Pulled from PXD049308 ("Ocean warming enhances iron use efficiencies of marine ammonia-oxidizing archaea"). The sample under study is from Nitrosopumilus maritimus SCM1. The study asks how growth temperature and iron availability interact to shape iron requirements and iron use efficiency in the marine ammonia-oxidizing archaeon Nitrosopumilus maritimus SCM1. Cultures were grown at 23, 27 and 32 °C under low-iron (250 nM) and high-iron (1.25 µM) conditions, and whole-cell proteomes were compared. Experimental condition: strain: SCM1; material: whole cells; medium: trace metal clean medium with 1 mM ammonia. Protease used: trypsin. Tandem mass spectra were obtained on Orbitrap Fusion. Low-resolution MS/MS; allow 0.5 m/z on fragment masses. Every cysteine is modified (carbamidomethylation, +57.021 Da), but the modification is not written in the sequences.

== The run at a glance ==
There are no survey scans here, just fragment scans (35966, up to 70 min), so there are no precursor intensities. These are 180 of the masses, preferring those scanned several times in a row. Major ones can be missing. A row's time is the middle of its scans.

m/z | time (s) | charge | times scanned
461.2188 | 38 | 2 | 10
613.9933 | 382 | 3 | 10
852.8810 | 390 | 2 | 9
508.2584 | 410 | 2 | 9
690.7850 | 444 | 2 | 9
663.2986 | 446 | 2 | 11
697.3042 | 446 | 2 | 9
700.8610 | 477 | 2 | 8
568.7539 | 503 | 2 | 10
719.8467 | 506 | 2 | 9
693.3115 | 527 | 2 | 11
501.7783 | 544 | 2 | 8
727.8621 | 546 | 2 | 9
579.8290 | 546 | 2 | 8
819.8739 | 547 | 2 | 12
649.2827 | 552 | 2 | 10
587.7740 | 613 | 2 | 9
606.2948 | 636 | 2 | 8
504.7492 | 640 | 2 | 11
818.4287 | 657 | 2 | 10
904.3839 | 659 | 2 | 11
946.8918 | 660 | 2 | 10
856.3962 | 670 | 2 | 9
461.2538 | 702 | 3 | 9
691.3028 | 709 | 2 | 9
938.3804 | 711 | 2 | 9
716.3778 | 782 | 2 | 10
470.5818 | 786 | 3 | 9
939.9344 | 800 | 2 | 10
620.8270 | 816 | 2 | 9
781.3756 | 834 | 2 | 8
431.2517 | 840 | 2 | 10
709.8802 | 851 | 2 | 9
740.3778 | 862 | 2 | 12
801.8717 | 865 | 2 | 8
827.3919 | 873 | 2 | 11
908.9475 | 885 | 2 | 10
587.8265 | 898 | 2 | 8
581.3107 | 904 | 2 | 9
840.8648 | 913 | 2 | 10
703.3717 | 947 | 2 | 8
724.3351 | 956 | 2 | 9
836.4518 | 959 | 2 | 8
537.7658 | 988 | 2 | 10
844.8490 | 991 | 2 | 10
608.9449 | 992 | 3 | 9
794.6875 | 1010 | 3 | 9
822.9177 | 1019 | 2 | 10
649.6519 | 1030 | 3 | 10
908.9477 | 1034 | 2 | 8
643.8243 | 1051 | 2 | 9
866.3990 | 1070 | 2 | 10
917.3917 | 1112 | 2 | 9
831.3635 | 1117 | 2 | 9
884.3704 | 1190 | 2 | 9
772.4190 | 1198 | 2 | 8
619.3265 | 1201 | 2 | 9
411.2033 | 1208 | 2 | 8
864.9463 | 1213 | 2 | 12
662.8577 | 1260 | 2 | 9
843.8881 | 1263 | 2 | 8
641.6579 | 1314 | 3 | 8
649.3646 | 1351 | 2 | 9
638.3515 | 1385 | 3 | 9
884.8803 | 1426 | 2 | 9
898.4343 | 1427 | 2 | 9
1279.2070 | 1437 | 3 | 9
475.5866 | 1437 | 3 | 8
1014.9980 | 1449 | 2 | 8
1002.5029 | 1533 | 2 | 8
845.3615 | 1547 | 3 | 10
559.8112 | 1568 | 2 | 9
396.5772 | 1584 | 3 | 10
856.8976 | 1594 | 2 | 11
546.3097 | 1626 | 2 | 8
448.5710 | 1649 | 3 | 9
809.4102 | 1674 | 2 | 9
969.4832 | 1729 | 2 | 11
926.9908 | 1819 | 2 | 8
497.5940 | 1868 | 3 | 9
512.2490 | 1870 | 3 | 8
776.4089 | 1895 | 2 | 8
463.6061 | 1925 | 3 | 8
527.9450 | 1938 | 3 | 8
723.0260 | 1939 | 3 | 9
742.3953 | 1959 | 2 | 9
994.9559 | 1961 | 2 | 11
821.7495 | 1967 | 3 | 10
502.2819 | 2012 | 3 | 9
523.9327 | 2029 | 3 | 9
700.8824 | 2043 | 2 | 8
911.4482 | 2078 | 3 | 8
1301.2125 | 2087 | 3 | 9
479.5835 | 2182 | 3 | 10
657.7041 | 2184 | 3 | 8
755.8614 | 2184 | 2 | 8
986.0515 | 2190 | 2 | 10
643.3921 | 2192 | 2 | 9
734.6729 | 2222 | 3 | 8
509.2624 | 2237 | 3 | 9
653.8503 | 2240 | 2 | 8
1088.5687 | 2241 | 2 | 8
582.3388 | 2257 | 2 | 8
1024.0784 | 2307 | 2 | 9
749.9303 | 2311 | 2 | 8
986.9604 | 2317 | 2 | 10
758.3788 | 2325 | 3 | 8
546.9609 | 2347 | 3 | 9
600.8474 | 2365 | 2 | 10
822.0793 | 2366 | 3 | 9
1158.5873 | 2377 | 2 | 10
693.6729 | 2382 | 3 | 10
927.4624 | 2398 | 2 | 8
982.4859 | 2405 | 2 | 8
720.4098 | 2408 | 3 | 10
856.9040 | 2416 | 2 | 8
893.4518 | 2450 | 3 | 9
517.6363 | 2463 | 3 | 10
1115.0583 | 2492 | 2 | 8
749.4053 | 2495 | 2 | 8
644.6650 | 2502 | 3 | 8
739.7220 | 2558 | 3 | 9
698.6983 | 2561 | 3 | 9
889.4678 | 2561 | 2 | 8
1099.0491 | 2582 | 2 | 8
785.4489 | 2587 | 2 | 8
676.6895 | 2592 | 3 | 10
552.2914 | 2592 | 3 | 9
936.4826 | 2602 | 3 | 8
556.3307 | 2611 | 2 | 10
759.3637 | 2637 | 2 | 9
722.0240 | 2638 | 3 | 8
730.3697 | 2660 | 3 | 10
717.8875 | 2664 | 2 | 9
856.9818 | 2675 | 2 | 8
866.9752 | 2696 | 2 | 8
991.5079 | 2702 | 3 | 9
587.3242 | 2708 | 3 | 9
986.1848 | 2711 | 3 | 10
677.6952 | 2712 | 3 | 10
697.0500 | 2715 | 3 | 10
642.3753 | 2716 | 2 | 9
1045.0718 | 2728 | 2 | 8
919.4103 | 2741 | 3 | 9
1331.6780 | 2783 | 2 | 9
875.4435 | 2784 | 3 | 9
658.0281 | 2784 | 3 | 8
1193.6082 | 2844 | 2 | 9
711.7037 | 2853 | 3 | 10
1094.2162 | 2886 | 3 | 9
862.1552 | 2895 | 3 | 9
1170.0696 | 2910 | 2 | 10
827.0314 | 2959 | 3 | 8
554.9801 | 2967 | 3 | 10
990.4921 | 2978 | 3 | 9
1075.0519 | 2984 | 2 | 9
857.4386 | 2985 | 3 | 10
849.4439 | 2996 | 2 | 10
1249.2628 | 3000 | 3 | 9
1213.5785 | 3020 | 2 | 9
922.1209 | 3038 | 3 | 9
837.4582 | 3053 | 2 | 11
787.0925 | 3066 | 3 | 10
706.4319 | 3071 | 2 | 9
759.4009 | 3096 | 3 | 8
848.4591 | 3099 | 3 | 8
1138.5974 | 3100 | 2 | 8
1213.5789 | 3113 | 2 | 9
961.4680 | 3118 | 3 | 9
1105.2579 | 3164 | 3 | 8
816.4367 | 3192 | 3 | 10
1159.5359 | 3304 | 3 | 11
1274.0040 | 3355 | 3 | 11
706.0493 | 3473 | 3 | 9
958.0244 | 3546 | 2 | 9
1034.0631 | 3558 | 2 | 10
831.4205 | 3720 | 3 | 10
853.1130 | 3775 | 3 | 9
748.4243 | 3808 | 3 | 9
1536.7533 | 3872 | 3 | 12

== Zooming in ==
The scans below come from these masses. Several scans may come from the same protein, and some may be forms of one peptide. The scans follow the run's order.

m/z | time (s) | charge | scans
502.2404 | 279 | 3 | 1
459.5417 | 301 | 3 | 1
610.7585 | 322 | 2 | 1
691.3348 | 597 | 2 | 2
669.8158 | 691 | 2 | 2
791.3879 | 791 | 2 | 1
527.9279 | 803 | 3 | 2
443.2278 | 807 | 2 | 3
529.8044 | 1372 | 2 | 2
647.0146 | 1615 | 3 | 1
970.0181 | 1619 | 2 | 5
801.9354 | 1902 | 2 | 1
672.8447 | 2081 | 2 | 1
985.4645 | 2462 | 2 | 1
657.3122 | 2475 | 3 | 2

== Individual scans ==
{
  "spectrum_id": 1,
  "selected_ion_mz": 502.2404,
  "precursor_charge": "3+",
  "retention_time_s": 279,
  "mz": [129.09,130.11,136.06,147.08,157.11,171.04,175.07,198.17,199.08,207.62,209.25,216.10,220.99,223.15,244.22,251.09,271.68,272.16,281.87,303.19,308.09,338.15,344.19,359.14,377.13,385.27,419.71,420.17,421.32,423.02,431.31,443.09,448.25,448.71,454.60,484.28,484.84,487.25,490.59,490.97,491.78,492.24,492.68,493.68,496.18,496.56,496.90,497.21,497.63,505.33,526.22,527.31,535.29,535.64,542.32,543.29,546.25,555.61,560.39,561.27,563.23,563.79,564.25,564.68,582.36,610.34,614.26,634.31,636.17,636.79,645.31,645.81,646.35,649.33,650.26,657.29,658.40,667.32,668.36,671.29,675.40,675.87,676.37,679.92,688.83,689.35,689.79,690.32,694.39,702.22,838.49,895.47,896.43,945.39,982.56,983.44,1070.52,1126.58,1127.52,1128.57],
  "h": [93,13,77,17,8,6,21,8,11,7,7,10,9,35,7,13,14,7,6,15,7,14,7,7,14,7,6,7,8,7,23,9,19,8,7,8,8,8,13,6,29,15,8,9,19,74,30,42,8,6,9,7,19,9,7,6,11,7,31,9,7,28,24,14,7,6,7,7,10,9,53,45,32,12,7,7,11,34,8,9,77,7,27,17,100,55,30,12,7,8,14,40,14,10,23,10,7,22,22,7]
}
Annotated peaks:
mz,ion
175.07,y1
303.19,y2
431.31,y3
560.39,y4
675.40,y5
838.49,y6
419.71,y6++
895.47,y7
448.25,y7++
982.56,y8
491.78,y8++
535.29,y9++
1126.58,y10
563.79,y10++
645.31,y11++
688.83,y12++
216.10,b2
610.34,b6
667.32,b7
945.39,b9
157.11,y1-H2O
542.32,y4-H2O
658.40,y5-NH3
198.17,b2-H2O
505.33,b5-H2O
649.33,b7-H2O
496.56,precursor-H2O+++
136.06,Y immonium
561.27,y4 isotope
668.36,b7 isotope
896.43,y7 isotope
983.44,y8 isotope
Call: KSYGSSGYDEQKR
Estimated confidence: secure
Protein: Argininosuccinate lyase (argH, A9A331)

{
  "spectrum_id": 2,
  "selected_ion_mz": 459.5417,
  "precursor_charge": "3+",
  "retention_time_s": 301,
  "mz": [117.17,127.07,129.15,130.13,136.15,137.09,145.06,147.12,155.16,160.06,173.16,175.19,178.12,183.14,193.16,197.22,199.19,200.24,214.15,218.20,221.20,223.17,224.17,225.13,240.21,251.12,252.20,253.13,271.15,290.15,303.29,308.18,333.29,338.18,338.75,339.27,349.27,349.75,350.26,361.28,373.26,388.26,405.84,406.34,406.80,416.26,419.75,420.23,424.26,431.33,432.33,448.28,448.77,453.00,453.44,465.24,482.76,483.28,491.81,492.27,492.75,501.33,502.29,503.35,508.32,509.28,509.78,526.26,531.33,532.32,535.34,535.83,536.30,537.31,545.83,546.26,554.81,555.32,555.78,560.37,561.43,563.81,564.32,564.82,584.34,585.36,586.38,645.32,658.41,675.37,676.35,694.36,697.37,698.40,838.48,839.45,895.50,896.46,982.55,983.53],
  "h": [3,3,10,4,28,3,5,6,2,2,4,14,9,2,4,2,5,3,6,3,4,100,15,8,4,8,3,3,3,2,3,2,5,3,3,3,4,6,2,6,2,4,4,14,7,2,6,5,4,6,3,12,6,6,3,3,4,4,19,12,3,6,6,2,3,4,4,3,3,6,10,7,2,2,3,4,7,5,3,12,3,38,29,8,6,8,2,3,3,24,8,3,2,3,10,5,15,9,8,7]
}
Relative to scan 1, the neutral mass is about 128.10 Da lighter. The peaks in common include scan 1's y6++, y7, y7++, y8, y8++, y9++, y10++ and y11++.
Annotated peaks:
mz,ion
175.19,y1
303.29,y2
431.33,y3
560.37,y4
675.37,y5
838.48,y6
419.75,y6++
895.50,y7
448.28,y7++
982.55,y8
491.81,y8++
535.34,y9++
563.81,y10++
645.32,y11++
251.12,b2
308.18,b3
290.15,b3-H2O
223.17,a2
136.15,Y immonium
561.43,y4 isotope
676.35,y5 isotope
839.45,y6 isotope
896.46,y7 isotope
983.53,y8 isotope
Call: SYGSSGYDEQKR
Estimated confidence: secure
Protein: Argininosuccinate lyase (argH, A9A331)

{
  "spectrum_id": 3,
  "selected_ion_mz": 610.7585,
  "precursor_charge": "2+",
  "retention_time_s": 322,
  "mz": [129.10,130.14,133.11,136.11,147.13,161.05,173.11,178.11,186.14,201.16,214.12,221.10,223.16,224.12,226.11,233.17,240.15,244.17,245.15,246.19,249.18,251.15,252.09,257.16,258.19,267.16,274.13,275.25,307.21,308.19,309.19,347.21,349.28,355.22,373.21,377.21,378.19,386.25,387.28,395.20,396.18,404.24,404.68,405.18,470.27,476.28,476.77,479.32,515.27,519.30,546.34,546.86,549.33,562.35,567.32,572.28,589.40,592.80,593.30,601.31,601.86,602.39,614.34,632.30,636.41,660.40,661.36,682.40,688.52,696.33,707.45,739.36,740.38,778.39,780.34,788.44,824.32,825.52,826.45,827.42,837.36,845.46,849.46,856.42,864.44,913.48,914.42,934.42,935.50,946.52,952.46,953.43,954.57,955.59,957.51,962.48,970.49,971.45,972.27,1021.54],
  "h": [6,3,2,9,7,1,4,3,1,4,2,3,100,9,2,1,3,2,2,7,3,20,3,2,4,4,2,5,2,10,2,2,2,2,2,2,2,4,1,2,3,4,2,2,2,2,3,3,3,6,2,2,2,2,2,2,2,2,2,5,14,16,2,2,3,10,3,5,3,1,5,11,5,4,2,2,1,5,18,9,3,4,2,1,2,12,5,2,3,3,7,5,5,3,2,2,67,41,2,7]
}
Against scan 2, this peptide measures about 156.10 Da lighter. Recurring here: that scan's b2 and b3. Moved by the same mass: that scan's y2 to 147.13 (y1 here), y3 to 275.25 (y2 here), y4 to 404.24 (y3 here), y5 to 519.30 (y4 here), y6 to 682.40 (y5 here).
Annotated peaks:
mz,ion
147.13,y1
275.25,y2
404.24,y3
519.30,y4
682.40,y5
739.36,y6
826.45,y7
913.48,y8
970.49,y9
567.32,y10++
251.15,b2
308.19,b3
946.52,b9
258.19,y2-NH3
386.25,y3-H2O
952.46,y9-H2O
377.21,b4-H2O
223.16,a2
601.86,precursor-H2O++
136.11,Y immonium
740.38,y6 isotope
827.42,y7 isotope
914.42,y8 isotope
971.45,y9 isotope
Call: SYGSSGYDEQK
Estimated confidence: secure
Protein: Argininosuccinate lyase (argH, A9A331)

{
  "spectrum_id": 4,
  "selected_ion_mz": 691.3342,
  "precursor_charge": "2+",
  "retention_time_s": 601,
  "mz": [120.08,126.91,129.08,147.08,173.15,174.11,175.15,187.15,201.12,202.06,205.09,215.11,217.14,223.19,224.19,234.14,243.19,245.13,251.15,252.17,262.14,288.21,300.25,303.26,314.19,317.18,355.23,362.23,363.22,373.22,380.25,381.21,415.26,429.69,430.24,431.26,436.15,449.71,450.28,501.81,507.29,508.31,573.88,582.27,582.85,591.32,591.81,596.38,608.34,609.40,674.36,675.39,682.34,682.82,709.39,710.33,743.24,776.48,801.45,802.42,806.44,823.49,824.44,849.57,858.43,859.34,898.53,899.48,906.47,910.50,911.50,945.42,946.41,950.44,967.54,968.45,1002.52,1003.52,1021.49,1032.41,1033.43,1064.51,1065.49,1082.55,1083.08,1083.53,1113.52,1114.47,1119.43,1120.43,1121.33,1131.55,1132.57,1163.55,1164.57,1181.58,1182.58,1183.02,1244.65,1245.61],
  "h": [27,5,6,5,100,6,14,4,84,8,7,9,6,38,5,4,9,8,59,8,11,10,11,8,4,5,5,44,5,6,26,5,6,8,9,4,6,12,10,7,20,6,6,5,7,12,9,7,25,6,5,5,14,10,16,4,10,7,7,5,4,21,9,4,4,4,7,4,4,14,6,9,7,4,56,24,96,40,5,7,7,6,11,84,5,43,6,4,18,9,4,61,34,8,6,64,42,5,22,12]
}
Annotated peaks:
mz,ion
175.15,y1
288.21,y2
675.39,y5
776.48,y6
1002.52,y8
501.81,y8++
1131.55,y9
1244.65,y10
251.15,b2
380.25,b3
1113.52,y9-H2O
362.23,b3-H2O
223.19,a2
682.34,precursor-H2O++
381.21,b3 isotope
1003.52,y8 isotope
1132.57,y9 isotope
1245.61,y10 isotope
Call: HLEPETEEELR
Estimated confidence: probable
Protein: THUMP domain protein (Nmar_1428, A9A3R2)

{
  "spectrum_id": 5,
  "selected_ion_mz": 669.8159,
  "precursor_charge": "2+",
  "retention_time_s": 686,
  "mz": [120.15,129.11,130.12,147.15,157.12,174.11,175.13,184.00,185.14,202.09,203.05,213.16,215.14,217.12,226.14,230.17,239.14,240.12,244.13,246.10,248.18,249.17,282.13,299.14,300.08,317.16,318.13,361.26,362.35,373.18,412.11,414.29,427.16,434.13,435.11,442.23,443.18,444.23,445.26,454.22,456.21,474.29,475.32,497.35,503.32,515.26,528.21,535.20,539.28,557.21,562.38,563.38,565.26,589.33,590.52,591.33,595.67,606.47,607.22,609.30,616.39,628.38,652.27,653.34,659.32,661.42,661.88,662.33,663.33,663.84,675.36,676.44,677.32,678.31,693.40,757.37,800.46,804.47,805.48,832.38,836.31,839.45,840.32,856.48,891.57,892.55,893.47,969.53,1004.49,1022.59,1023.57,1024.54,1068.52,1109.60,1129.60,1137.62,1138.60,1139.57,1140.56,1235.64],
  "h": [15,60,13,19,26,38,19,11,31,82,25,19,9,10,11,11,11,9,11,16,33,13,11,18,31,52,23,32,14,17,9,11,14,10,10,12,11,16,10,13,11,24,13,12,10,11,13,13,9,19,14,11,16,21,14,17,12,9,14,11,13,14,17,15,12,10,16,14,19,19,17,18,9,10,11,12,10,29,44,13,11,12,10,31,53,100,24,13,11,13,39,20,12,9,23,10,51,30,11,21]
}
Annotated peaks:
mz,ion
147.15,y1
248.18,y2
361.26,y3
474.29,y4
589.33,y5
804.47,y7
891.57,y8
1022.59,y9
1137.62,y10
202.09,b2
317.16,b3
535.20,b5
129.11,y1-H2O
230.17,y2-H2O
1004.49,y9-H2O
184.00,b2-H2O
185.14,b2-NH3
299.14,b3-H2O
300.08,b3-NH3
174.11,a2
Call: NSDMSSQDIITK
Estimated confidence: secure
Protein: THUMP domain protein (Nmar_1428, A9A3R2)

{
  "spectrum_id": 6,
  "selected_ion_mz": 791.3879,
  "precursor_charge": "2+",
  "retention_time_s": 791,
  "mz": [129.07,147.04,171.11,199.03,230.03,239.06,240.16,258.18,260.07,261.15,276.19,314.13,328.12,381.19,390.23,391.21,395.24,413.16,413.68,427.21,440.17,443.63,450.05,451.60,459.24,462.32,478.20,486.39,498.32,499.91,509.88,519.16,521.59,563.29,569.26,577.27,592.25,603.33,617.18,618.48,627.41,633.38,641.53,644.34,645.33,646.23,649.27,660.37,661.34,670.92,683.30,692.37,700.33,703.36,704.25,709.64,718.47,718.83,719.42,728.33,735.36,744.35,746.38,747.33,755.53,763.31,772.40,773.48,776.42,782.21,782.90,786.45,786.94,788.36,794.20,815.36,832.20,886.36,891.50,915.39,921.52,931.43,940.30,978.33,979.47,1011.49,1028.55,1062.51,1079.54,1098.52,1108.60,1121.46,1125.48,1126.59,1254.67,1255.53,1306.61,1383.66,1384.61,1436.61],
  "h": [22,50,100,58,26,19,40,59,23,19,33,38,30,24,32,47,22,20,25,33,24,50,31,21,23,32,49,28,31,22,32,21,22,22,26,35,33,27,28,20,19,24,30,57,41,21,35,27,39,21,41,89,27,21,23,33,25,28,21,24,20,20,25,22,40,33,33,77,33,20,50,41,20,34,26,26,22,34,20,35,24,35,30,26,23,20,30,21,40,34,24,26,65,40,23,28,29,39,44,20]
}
Annotated peaks:
mz,ion
147.04,y1
276.19,y2
391.21,y3
519.16,y4
776.42,y7
891.50,y8
978.33,y9
1125.48,y10
563.29,y10++
1254.67,y11
1383.66,y12
692.37,y12++
199.03,b2
328.12,b3
1306.61,b12
718.47,b13++
129.07,y1-H2O
171.11,a2
782.21,precursor-H2O++
1126.59,y10 isotope
Call: VVEEFSDGISKDEK
Estimated confidence: secure
Protein: THUMP domain protein (Nmar_1428, A9A3R2)

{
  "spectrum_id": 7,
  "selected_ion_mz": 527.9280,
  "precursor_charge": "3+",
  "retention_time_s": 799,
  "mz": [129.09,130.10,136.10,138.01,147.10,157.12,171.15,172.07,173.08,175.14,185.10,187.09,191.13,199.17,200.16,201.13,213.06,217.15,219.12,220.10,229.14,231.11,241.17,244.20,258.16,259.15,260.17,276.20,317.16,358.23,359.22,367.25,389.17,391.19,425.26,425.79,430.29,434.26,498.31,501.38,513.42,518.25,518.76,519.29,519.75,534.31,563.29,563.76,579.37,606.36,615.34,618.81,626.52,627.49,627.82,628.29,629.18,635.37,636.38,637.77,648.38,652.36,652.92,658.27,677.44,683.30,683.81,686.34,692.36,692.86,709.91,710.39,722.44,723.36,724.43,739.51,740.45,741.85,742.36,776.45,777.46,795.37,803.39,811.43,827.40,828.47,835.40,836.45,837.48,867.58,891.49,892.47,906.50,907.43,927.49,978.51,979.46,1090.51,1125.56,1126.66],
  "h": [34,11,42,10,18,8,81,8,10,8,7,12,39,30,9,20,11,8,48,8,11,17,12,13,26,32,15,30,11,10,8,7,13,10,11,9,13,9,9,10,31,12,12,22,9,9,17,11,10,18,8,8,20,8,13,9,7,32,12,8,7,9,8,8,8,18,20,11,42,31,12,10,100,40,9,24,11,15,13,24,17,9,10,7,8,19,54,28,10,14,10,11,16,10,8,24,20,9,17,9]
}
Same neutral mass as scan 6, in a different charge state and at about the same time. The peaks in common include scan 6's y3, y4, y7, y8, y9, y10, y10++ and y12++.
Annotated peaks:
mz,ion
147.10,y1
276.20,y2
391.19,y3
519.29,y4
606.36,y5
776.45,y7
891.49,y8
978.51,y9
1125.56,y10
563.29,y10++
627.82,y11++
692.36,y12++
741.85,y13++
199.17,b2
129.09,y1-H2O
258.16,y2-H2O
171.15,a2
1126.66,y10 isotope
Call: VVEEFSDGISKDEK
Estimated confidence: secure
Protein: THUMP domain protein (Nmar_1428, A9A3R2)

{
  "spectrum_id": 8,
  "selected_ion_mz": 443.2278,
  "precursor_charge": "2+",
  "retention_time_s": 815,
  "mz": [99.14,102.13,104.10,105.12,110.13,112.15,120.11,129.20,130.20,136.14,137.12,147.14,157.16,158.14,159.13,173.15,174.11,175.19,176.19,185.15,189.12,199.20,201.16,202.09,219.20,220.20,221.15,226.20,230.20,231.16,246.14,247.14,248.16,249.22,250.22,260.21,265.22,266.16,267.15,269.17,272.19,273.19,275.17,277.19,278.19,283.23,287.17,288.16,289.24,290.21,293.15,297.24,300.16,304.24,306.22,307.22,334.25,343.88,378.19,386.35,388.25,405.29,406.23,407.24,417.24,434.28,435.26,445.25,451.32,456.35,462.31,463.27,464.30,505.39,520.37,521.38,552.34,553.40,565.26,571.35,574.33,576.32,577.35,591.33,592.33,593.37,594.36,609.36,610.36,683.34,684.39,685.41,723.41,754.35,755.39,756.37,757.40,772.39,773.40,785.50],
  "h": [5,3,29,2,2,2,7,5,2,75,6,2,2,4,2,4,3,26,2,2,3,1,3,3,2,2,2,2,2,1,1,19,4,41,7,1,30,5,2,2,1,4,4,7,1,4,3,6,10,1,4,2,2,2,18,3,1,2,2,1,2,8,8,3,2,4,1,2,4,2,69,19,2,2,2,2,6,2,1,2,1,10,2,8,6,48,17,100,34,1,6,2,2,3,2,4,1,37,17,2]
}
Annotated peaks:
mz,ion
175.19,y1
304.24,y2
451.32,y3
552.34,y4
609.36,y5
772.39,y6
277.19,b2
158.14,y1-NH3
287.17,y2-NH3
591.33,y5-H2O
249.22,a2
306.22,a3
120.11,F immonium
136.14,Y immonium
553.40,y4 isotope
610.36,y5 isotope
773.40,y6 isotope
Call: LYGTFER
Estimated confidence: secure
Protein: Argininosuccinate lyase (argH, A9A331)

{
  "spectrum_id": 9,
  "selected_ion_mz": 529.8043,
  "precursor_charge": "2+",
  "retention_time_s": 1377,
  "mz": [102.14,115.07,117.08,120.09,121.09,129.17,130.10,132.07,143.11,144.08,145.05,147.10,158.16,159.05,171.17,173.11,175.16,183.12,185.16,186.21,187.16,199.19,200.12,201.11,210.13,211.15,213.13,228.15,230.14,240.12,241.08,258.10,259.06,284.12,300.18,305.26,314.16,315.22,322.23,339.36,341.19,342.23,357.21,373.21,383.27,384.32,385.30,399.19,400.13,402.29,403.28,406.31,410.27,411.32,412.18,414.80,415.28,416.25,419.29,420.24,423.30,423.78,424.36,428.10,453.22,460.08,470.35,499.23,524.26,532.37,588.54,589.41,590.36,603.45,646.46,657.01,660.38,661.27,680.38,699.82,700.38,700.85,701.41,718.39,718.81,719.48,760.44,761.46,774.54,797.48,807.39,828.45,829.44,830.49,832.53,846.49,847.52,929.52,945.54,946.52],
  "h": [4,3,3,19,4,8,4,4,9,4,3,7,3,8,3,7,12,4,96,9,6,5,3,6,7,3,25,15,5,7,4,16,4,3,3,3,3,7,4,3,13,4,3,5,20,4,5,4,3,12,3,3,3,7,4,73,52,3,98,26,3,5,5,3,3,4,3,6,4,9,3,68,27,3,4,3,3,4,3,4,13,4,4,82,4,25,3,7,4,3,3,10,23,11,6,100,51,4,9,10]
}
Annotated peaks:
mz,ion
175.16,y1
322.23,y2
419.29,y3
532.37,y4
589.41,y5
718.39,y6
846.49,y7
945.54,y8
213.13,b2
341.19,b3
470.35,b4
158.16,y1-NH3
402.29,y3-NH3
700.38,y6-H2O
828.45,y7-H2O
829.44,y7-NH3
414.80,y7-H2O++
185.16,a2
120.09,F immonium
403.28,y3-NH3 isotope
420.24,y3 isotope
590.36,y5 isotope
830.49,y7-NH3 isotope
847.52,y7 isotope
Call: LVQEGIPFR
Estimated confidence: secure
Protein: Argininosuccinate lyase (argH, A9A331)

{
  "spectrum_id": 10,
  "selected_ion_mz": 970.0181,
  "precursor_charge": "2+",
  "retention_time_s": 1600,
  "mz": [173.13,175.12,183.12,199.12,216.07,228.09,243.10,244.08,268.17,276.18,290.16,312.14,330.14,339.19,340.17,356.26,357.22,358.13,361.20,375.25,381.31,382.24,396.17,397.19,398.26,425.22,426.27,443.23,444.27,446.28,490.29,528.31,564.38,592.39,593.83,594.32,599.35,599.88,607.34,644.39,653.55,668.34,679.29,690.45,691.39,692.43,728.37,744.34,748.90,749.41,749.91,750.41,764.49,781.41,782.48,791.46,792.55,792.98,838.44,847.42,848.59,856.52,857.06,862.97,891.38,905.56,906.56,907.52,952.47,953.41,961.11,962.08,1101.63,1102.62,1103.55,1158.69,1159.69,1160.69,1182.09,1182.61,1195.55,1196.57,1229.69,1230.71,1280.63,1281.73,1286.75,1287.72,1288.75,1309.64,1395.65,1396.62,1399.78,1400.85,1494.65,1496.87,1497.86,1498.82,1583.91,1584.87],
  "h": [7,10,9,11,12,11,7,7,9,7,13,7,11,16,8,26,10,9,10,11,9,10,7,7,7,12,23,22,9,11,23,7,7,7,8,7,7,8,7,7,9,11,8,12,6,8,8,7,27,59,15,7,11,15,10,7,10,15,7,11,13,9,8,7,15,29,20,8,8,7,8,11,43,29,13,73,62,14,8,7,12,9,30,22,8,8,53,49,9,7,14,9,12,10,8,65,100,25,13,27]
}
Annotated peaks:
mz,ion
175.12,y1
290.16,y2
490.29,y4
690.45,y6
791.46,y7
848.59,y8
905.56,y9
1101.63,y11
1158.69,y12
1229.69,y13
1286.75,y14
1399.78,y15
1496.87,y16
748.90,y16++
1583.91,y17
792.55,y17++
856.52,y18++
228.09,b2
356.26,b3
443.23,b4
653.55,b6
781.41,b8
838.44,b9
339.19,b3-NH3
425.22,b4-H2O
426.27,b4-NH3
692.43,b7-H2O
764.49,b8-NH3
961.11,precursor-H2O++
444.27,b4 isotope
691.39,y6 isotope
782.48,b8 isotope
906.56,y9 isotope
1102.62,y11 isotope
1159.69,y12 isotope
1230.71,y13 isotope
1287.72,y14 isotope
1400.85,y15 isotope
Call: INQSPLGAGPVGGTSISIDR
Estimated confidence: secure
Protein: Argininosuccinate lyase (argH, A9A331)

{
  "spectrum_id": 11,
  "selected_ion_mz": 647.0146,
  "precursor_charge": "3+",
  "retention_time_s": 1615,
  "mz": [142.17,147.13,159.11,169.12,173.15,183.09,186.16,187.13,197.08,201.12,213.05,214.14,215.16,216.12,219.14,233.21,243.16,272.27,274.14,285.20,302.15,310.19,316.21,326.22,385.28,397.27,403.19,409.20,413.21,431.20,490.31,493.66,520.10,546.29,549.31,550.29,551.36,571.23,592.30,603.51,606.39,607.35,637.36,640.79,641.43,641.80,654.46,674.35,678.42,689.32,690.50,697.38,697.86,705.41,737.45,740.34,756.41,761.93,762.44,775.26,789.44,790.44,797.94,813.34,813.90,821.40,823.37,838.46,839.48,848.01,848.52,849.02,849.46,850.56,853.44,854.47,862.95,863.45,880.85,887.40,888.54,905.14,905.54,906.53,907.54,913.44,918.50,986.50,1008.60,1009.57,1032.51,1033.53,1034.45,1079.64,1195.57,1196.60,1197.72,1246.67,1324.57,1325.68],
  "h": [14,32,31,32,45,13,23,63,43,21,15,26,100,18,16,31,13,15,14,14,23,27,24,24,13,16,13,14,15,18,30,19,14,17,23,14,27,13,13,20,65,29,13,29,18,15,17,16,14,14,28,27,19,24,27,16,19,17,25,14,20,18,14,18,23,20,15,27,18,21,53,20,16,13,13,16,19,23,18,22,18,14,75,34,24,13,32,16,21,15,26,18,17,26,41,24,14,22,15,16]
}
Same neutral mass as scan 10, at another charge and at about the same time. Recurring here: that scan's b9, y4, y6, y8 and y9.
Annotated peaks:
mz,ion
403.19,y3
490.31,y4
603.51,y5
690.50,y6
848.52,y8
905.54,y9
551.36,y11++
913.44,y19++
838.46,b9
546.29,b12++
385.28,y3-H2O
606.39,y13-H2O++
839.48,b9 isotope
906.53,y9 isotope
Call: INQSPLGAGPVGGTSISIDR
Estimated confidence: probable
Protein: Argininosuccinate lyase (argH, A9A331)

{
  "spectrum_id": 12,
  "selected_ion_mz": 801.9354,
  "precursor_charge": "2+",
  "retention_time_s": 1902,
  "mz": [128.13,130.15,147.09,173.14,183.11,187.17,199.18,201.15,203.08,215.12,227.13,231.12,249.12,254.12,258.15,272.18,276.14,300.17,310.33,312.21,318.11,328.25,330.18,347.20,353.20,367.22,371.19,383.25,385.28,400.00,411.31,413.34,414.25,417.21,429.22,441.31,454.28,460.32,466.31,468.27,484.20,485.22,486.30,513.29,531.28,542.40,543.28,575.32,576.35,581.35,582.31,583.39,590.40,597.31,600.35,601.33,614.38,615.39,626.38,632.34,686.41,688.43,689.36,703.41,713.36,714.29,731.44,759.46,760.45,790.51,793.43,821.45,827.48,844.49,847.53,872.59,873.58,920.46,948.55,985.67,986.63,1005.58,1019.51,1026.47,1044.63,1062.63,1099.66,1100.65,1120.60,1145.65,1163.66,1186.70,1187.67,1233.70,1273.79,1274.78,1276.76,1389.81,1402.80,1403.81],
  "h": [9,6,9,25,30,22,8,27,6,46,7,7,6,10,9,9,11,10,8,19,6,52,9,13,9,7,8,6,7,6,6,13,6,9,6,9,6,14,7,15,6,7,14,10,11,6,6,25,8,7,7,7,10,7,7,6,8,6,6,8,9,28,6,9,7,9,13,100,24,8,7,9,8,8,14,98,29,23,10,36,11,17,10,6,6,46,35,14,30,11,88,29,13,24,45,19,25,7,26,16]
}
Annotated peaks:
mz,ion
147.09,y1
276.14,y2
347.20,y3
460.32,y4
575.32,y5
688.43,y6
759.46,y7
872.59,y8
985.67,y9
1099.66,y10
1186.70,y11
1273.79,y12
1402.80,y13
201.15,b2
330.18,b3
417.21,b4
731.44,b7
844.49,b8
130.15,y1-NH3
258.15,y2-H2O
183.11,b2-H2O
312.21,b3-H2O
486.30,b5-H2O
600.35,b6-H2O
713.36,b7-H2O
714.29,b7-NH3
827.48,b8-NH3
173.14,a2
590.40,a6
703.41,a7
576.35,y5 isotope
689.36,y6 isotope
760.45,y7 isotope
873.58,y8 isotope
986.63,y9 isotope
1100.65,y10 isotope
1187.67,y11 isotope
1274.78,y12 isotope
1403.81,y13 isotope
Call: VTESSNLIALDIAEK
Estimated confidence: secure
Protein: Argininosuccinate lyase (argH, A9A331)

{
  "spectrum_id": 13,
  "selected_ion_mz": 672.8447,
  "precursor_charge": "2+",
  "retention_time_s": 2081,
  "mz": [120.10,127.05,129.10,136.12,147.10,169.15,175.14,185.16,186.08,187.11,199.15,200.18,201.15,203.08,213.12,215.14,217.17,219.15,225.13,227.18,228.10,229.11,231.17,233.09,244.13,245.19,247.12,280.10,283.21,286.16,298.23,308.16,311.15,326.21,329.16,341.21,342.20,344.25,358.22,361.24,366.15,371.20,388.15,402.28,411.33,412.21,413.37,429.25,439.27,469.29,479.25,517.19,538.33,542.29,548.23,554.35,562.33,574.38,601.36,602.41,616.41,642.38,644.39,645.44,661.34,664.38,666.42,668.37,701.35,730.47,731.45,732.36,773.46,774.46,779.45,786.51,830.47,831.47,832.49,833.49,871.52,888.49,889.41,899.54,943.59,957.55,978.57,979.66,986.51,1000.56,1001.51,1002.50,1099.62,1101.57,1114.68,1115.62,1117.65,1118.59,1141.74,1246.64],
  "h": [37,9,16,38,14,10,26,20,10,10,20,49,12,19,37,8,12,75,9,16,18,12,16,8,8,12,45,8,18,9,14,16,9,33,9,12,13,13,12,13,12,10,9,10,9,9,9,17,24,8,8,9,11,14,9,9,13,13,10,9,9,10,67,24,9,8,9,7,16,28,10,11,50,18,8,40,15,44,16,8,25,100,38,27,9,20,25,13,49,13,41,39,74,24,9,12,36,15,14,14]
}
Annotated peaks:
mz,ion
175.14,y1
361.24,y3
644.39,y5
773.46,y6
888.49,y7
1001.51,y8
1114.68,y9
231.17,b2
344.25,b3
701.35,b6
213.12,b2-H2O
326.21,b3-H2O
439.27,b4-H2O
554.35,b5-H2O
203.08,a2
429.25,a4
645.44,y5 isotope
774.46,y6 isotope
889.41,y7 isotope
Call: ETLLDEPWSVR
Estimated confidence: secure
Protein: THUMP domain protein (Nmar_1428, A9A3R2)

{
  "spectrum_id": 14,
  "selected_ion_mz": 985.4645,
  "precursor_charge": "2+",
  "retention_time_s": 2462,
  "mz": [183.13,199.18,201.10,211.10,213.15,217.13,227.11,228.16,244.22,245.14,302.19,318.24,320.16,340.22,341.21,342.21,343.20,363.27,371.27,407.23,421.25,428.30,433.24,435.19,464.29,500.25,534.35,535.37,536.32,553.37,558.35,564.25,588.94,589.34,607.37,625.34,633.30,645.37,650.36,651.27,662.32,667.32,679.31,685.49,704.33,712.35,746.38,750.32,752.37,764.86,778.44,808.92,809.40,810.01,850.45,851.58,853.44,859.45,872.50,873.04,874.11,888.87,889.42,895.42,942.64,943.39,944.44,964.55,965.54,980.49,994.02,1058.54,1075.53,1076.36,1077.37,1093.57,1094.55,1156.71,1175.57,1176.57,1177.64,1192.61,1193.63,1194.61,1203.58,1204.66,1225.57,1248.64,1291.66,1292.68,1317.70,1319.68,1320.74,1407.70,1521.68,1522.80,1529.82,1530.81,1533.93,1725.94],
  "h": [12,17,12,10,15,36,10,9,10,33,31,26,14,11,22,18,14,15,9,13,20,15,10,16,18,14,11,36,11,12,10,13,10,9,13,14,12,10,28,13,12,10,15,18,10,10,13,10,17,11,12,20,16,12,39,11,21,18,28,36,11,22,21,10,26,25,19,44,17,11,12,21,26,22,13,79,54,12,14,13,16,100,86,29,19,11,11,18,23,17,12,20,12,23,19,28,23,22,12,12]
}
Annotated peaks:
mz,ion
363.27,y3
464.29,y4
535.37,y5
650.36,y6
850.45,y8
964.55,y9
1093.57,y10
1192.61,y11
1291.66,y12
1521.68,y14
1725.94,y16
245.14,b2
302.19,b3
564.25,b5
679.31,b6
778.44,b7
633.30,y6-NH3
746.38,y7-NH3
1075.53,y10-H2O
1175.57,y11-NH3
227.11,b2-H2O
859.45,b8-H2O
217.13,a2
421.25,a4
750.32,a7
1407.70,a13
851.58,y8 isotope
965.54,y9 isotope
1076.36,y10-H2O isotope
1094.55,y10 isotope
1176.57,y11-NH3 isotope
1193.63,y11 isotope
1292.68,y12 isotope
Call: MLGFDDVVENSIDATSTR
Estimated confidence: secure
Protein: Argininosuccinate lyase (argH, A9A331)

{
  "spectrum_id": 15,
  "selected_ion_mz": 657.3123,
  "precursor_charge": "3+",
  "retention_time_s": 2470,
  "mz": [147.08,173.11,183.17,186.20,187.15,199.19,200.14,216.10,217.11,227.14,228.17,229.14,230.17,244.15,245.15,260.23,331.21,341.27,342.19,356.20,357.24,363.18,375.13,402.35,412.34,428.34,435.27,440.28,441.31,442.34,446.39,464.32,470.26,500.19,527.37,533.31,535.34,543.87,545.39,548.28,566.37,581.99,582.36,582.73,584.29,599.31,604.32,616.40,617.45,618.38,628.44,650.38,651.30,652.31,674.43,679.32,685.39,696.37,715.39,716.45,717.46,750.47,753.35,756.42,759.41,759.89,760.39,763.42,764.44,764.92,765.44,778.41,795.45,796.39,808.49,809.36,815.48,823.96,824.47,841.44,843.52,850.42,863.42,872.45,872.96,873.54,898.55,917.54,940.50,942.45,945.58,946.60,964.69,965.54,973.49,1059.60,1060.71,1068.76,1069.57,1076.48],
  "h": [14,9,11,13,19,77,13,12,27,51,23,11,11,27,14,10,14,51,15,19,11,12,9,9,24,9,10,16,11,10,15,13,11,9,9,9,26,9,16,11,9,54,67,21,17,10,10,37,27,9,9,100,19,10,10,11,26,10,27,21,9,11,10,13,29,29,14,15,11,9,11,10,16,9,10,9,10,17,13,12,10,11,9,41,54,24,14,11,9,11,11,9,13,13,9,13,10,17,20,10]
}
Same neutral mass as scan 14, at another charge and at about the same time. Shared peaks include that scan's b6, b7, y3, y4, y5, y6 and y8.
Annotated peaks:
mz,ion
363.18,y3
464.32,y4
535.34,y5
650.38,y6
763.42,y7
850.42,y8
863.42,y16++
679.32,b6
778.41,b7
604.32,b11++
898.55,b17++
227.14,b2-H2O
217.11,a2
651.30,y6 isotope
Call: MLGFDDVVENSIDATSTR
Estimated confidence: secure
Protein: Argininosuccinate lyase (argH, A9A331)

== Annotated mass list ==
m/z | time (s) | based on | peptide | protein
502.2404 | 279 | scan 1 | KSYGSSGYDEQKR | argH
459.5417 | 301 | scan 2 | SYGSSGYDEQKR | argH
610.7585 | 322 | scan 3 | SYGSSGYDEQK | argH
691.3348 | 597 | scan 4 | HLEPETEEELR | THUMP domain protein (A9A3R2)
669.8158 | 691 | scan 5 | NSDMSSQDIITK | THUMP domain protein (A9A3R2)
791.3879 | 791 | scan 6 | VVEEFSDGISKDEK | THUMP domain protein (A9A3R2)
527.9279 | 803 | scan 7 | VVEEFSDGISKDEK | THUMP domain protein (A9A3R2)
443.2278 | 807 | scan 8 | LYGTFER | argH
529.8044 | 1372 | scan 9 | LVQEGIPFR | argH
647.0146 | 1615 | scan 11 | INQSPLGAGPVGGTSISIDR | argH
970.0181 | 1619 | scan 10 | INQSPLGAGPVGGTSISIDR | argH
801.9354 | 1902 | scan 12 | VTESSNLIALDIAEK | argH
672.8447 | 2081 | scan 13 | ETLLDEPWSVR | THUMP domain protein (A9A3R2)
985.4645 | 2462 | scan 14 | MLGFDDVVENSIDATSTR | argH
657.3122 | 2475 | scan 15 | MLGFDDVVENSIDATSTR | argH

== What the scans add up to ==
- Scans 1, 2, 3, 8, 9, 10, 11, 12, 14 and 15: 8 peptides of Argininosuccinate lyase (argH, A9A331). These scans cover residues 177-203, 209-226, 353-376 and 435-447 of its 485 residues.
- Scans 4, 5, 6, 7 and 13: 4 peptides of THUMP domain protein (Nmar_1428, A9A3R2). These scans cover residues 10-20, 59-69, 91-104 and 113-124 of its 173 residues.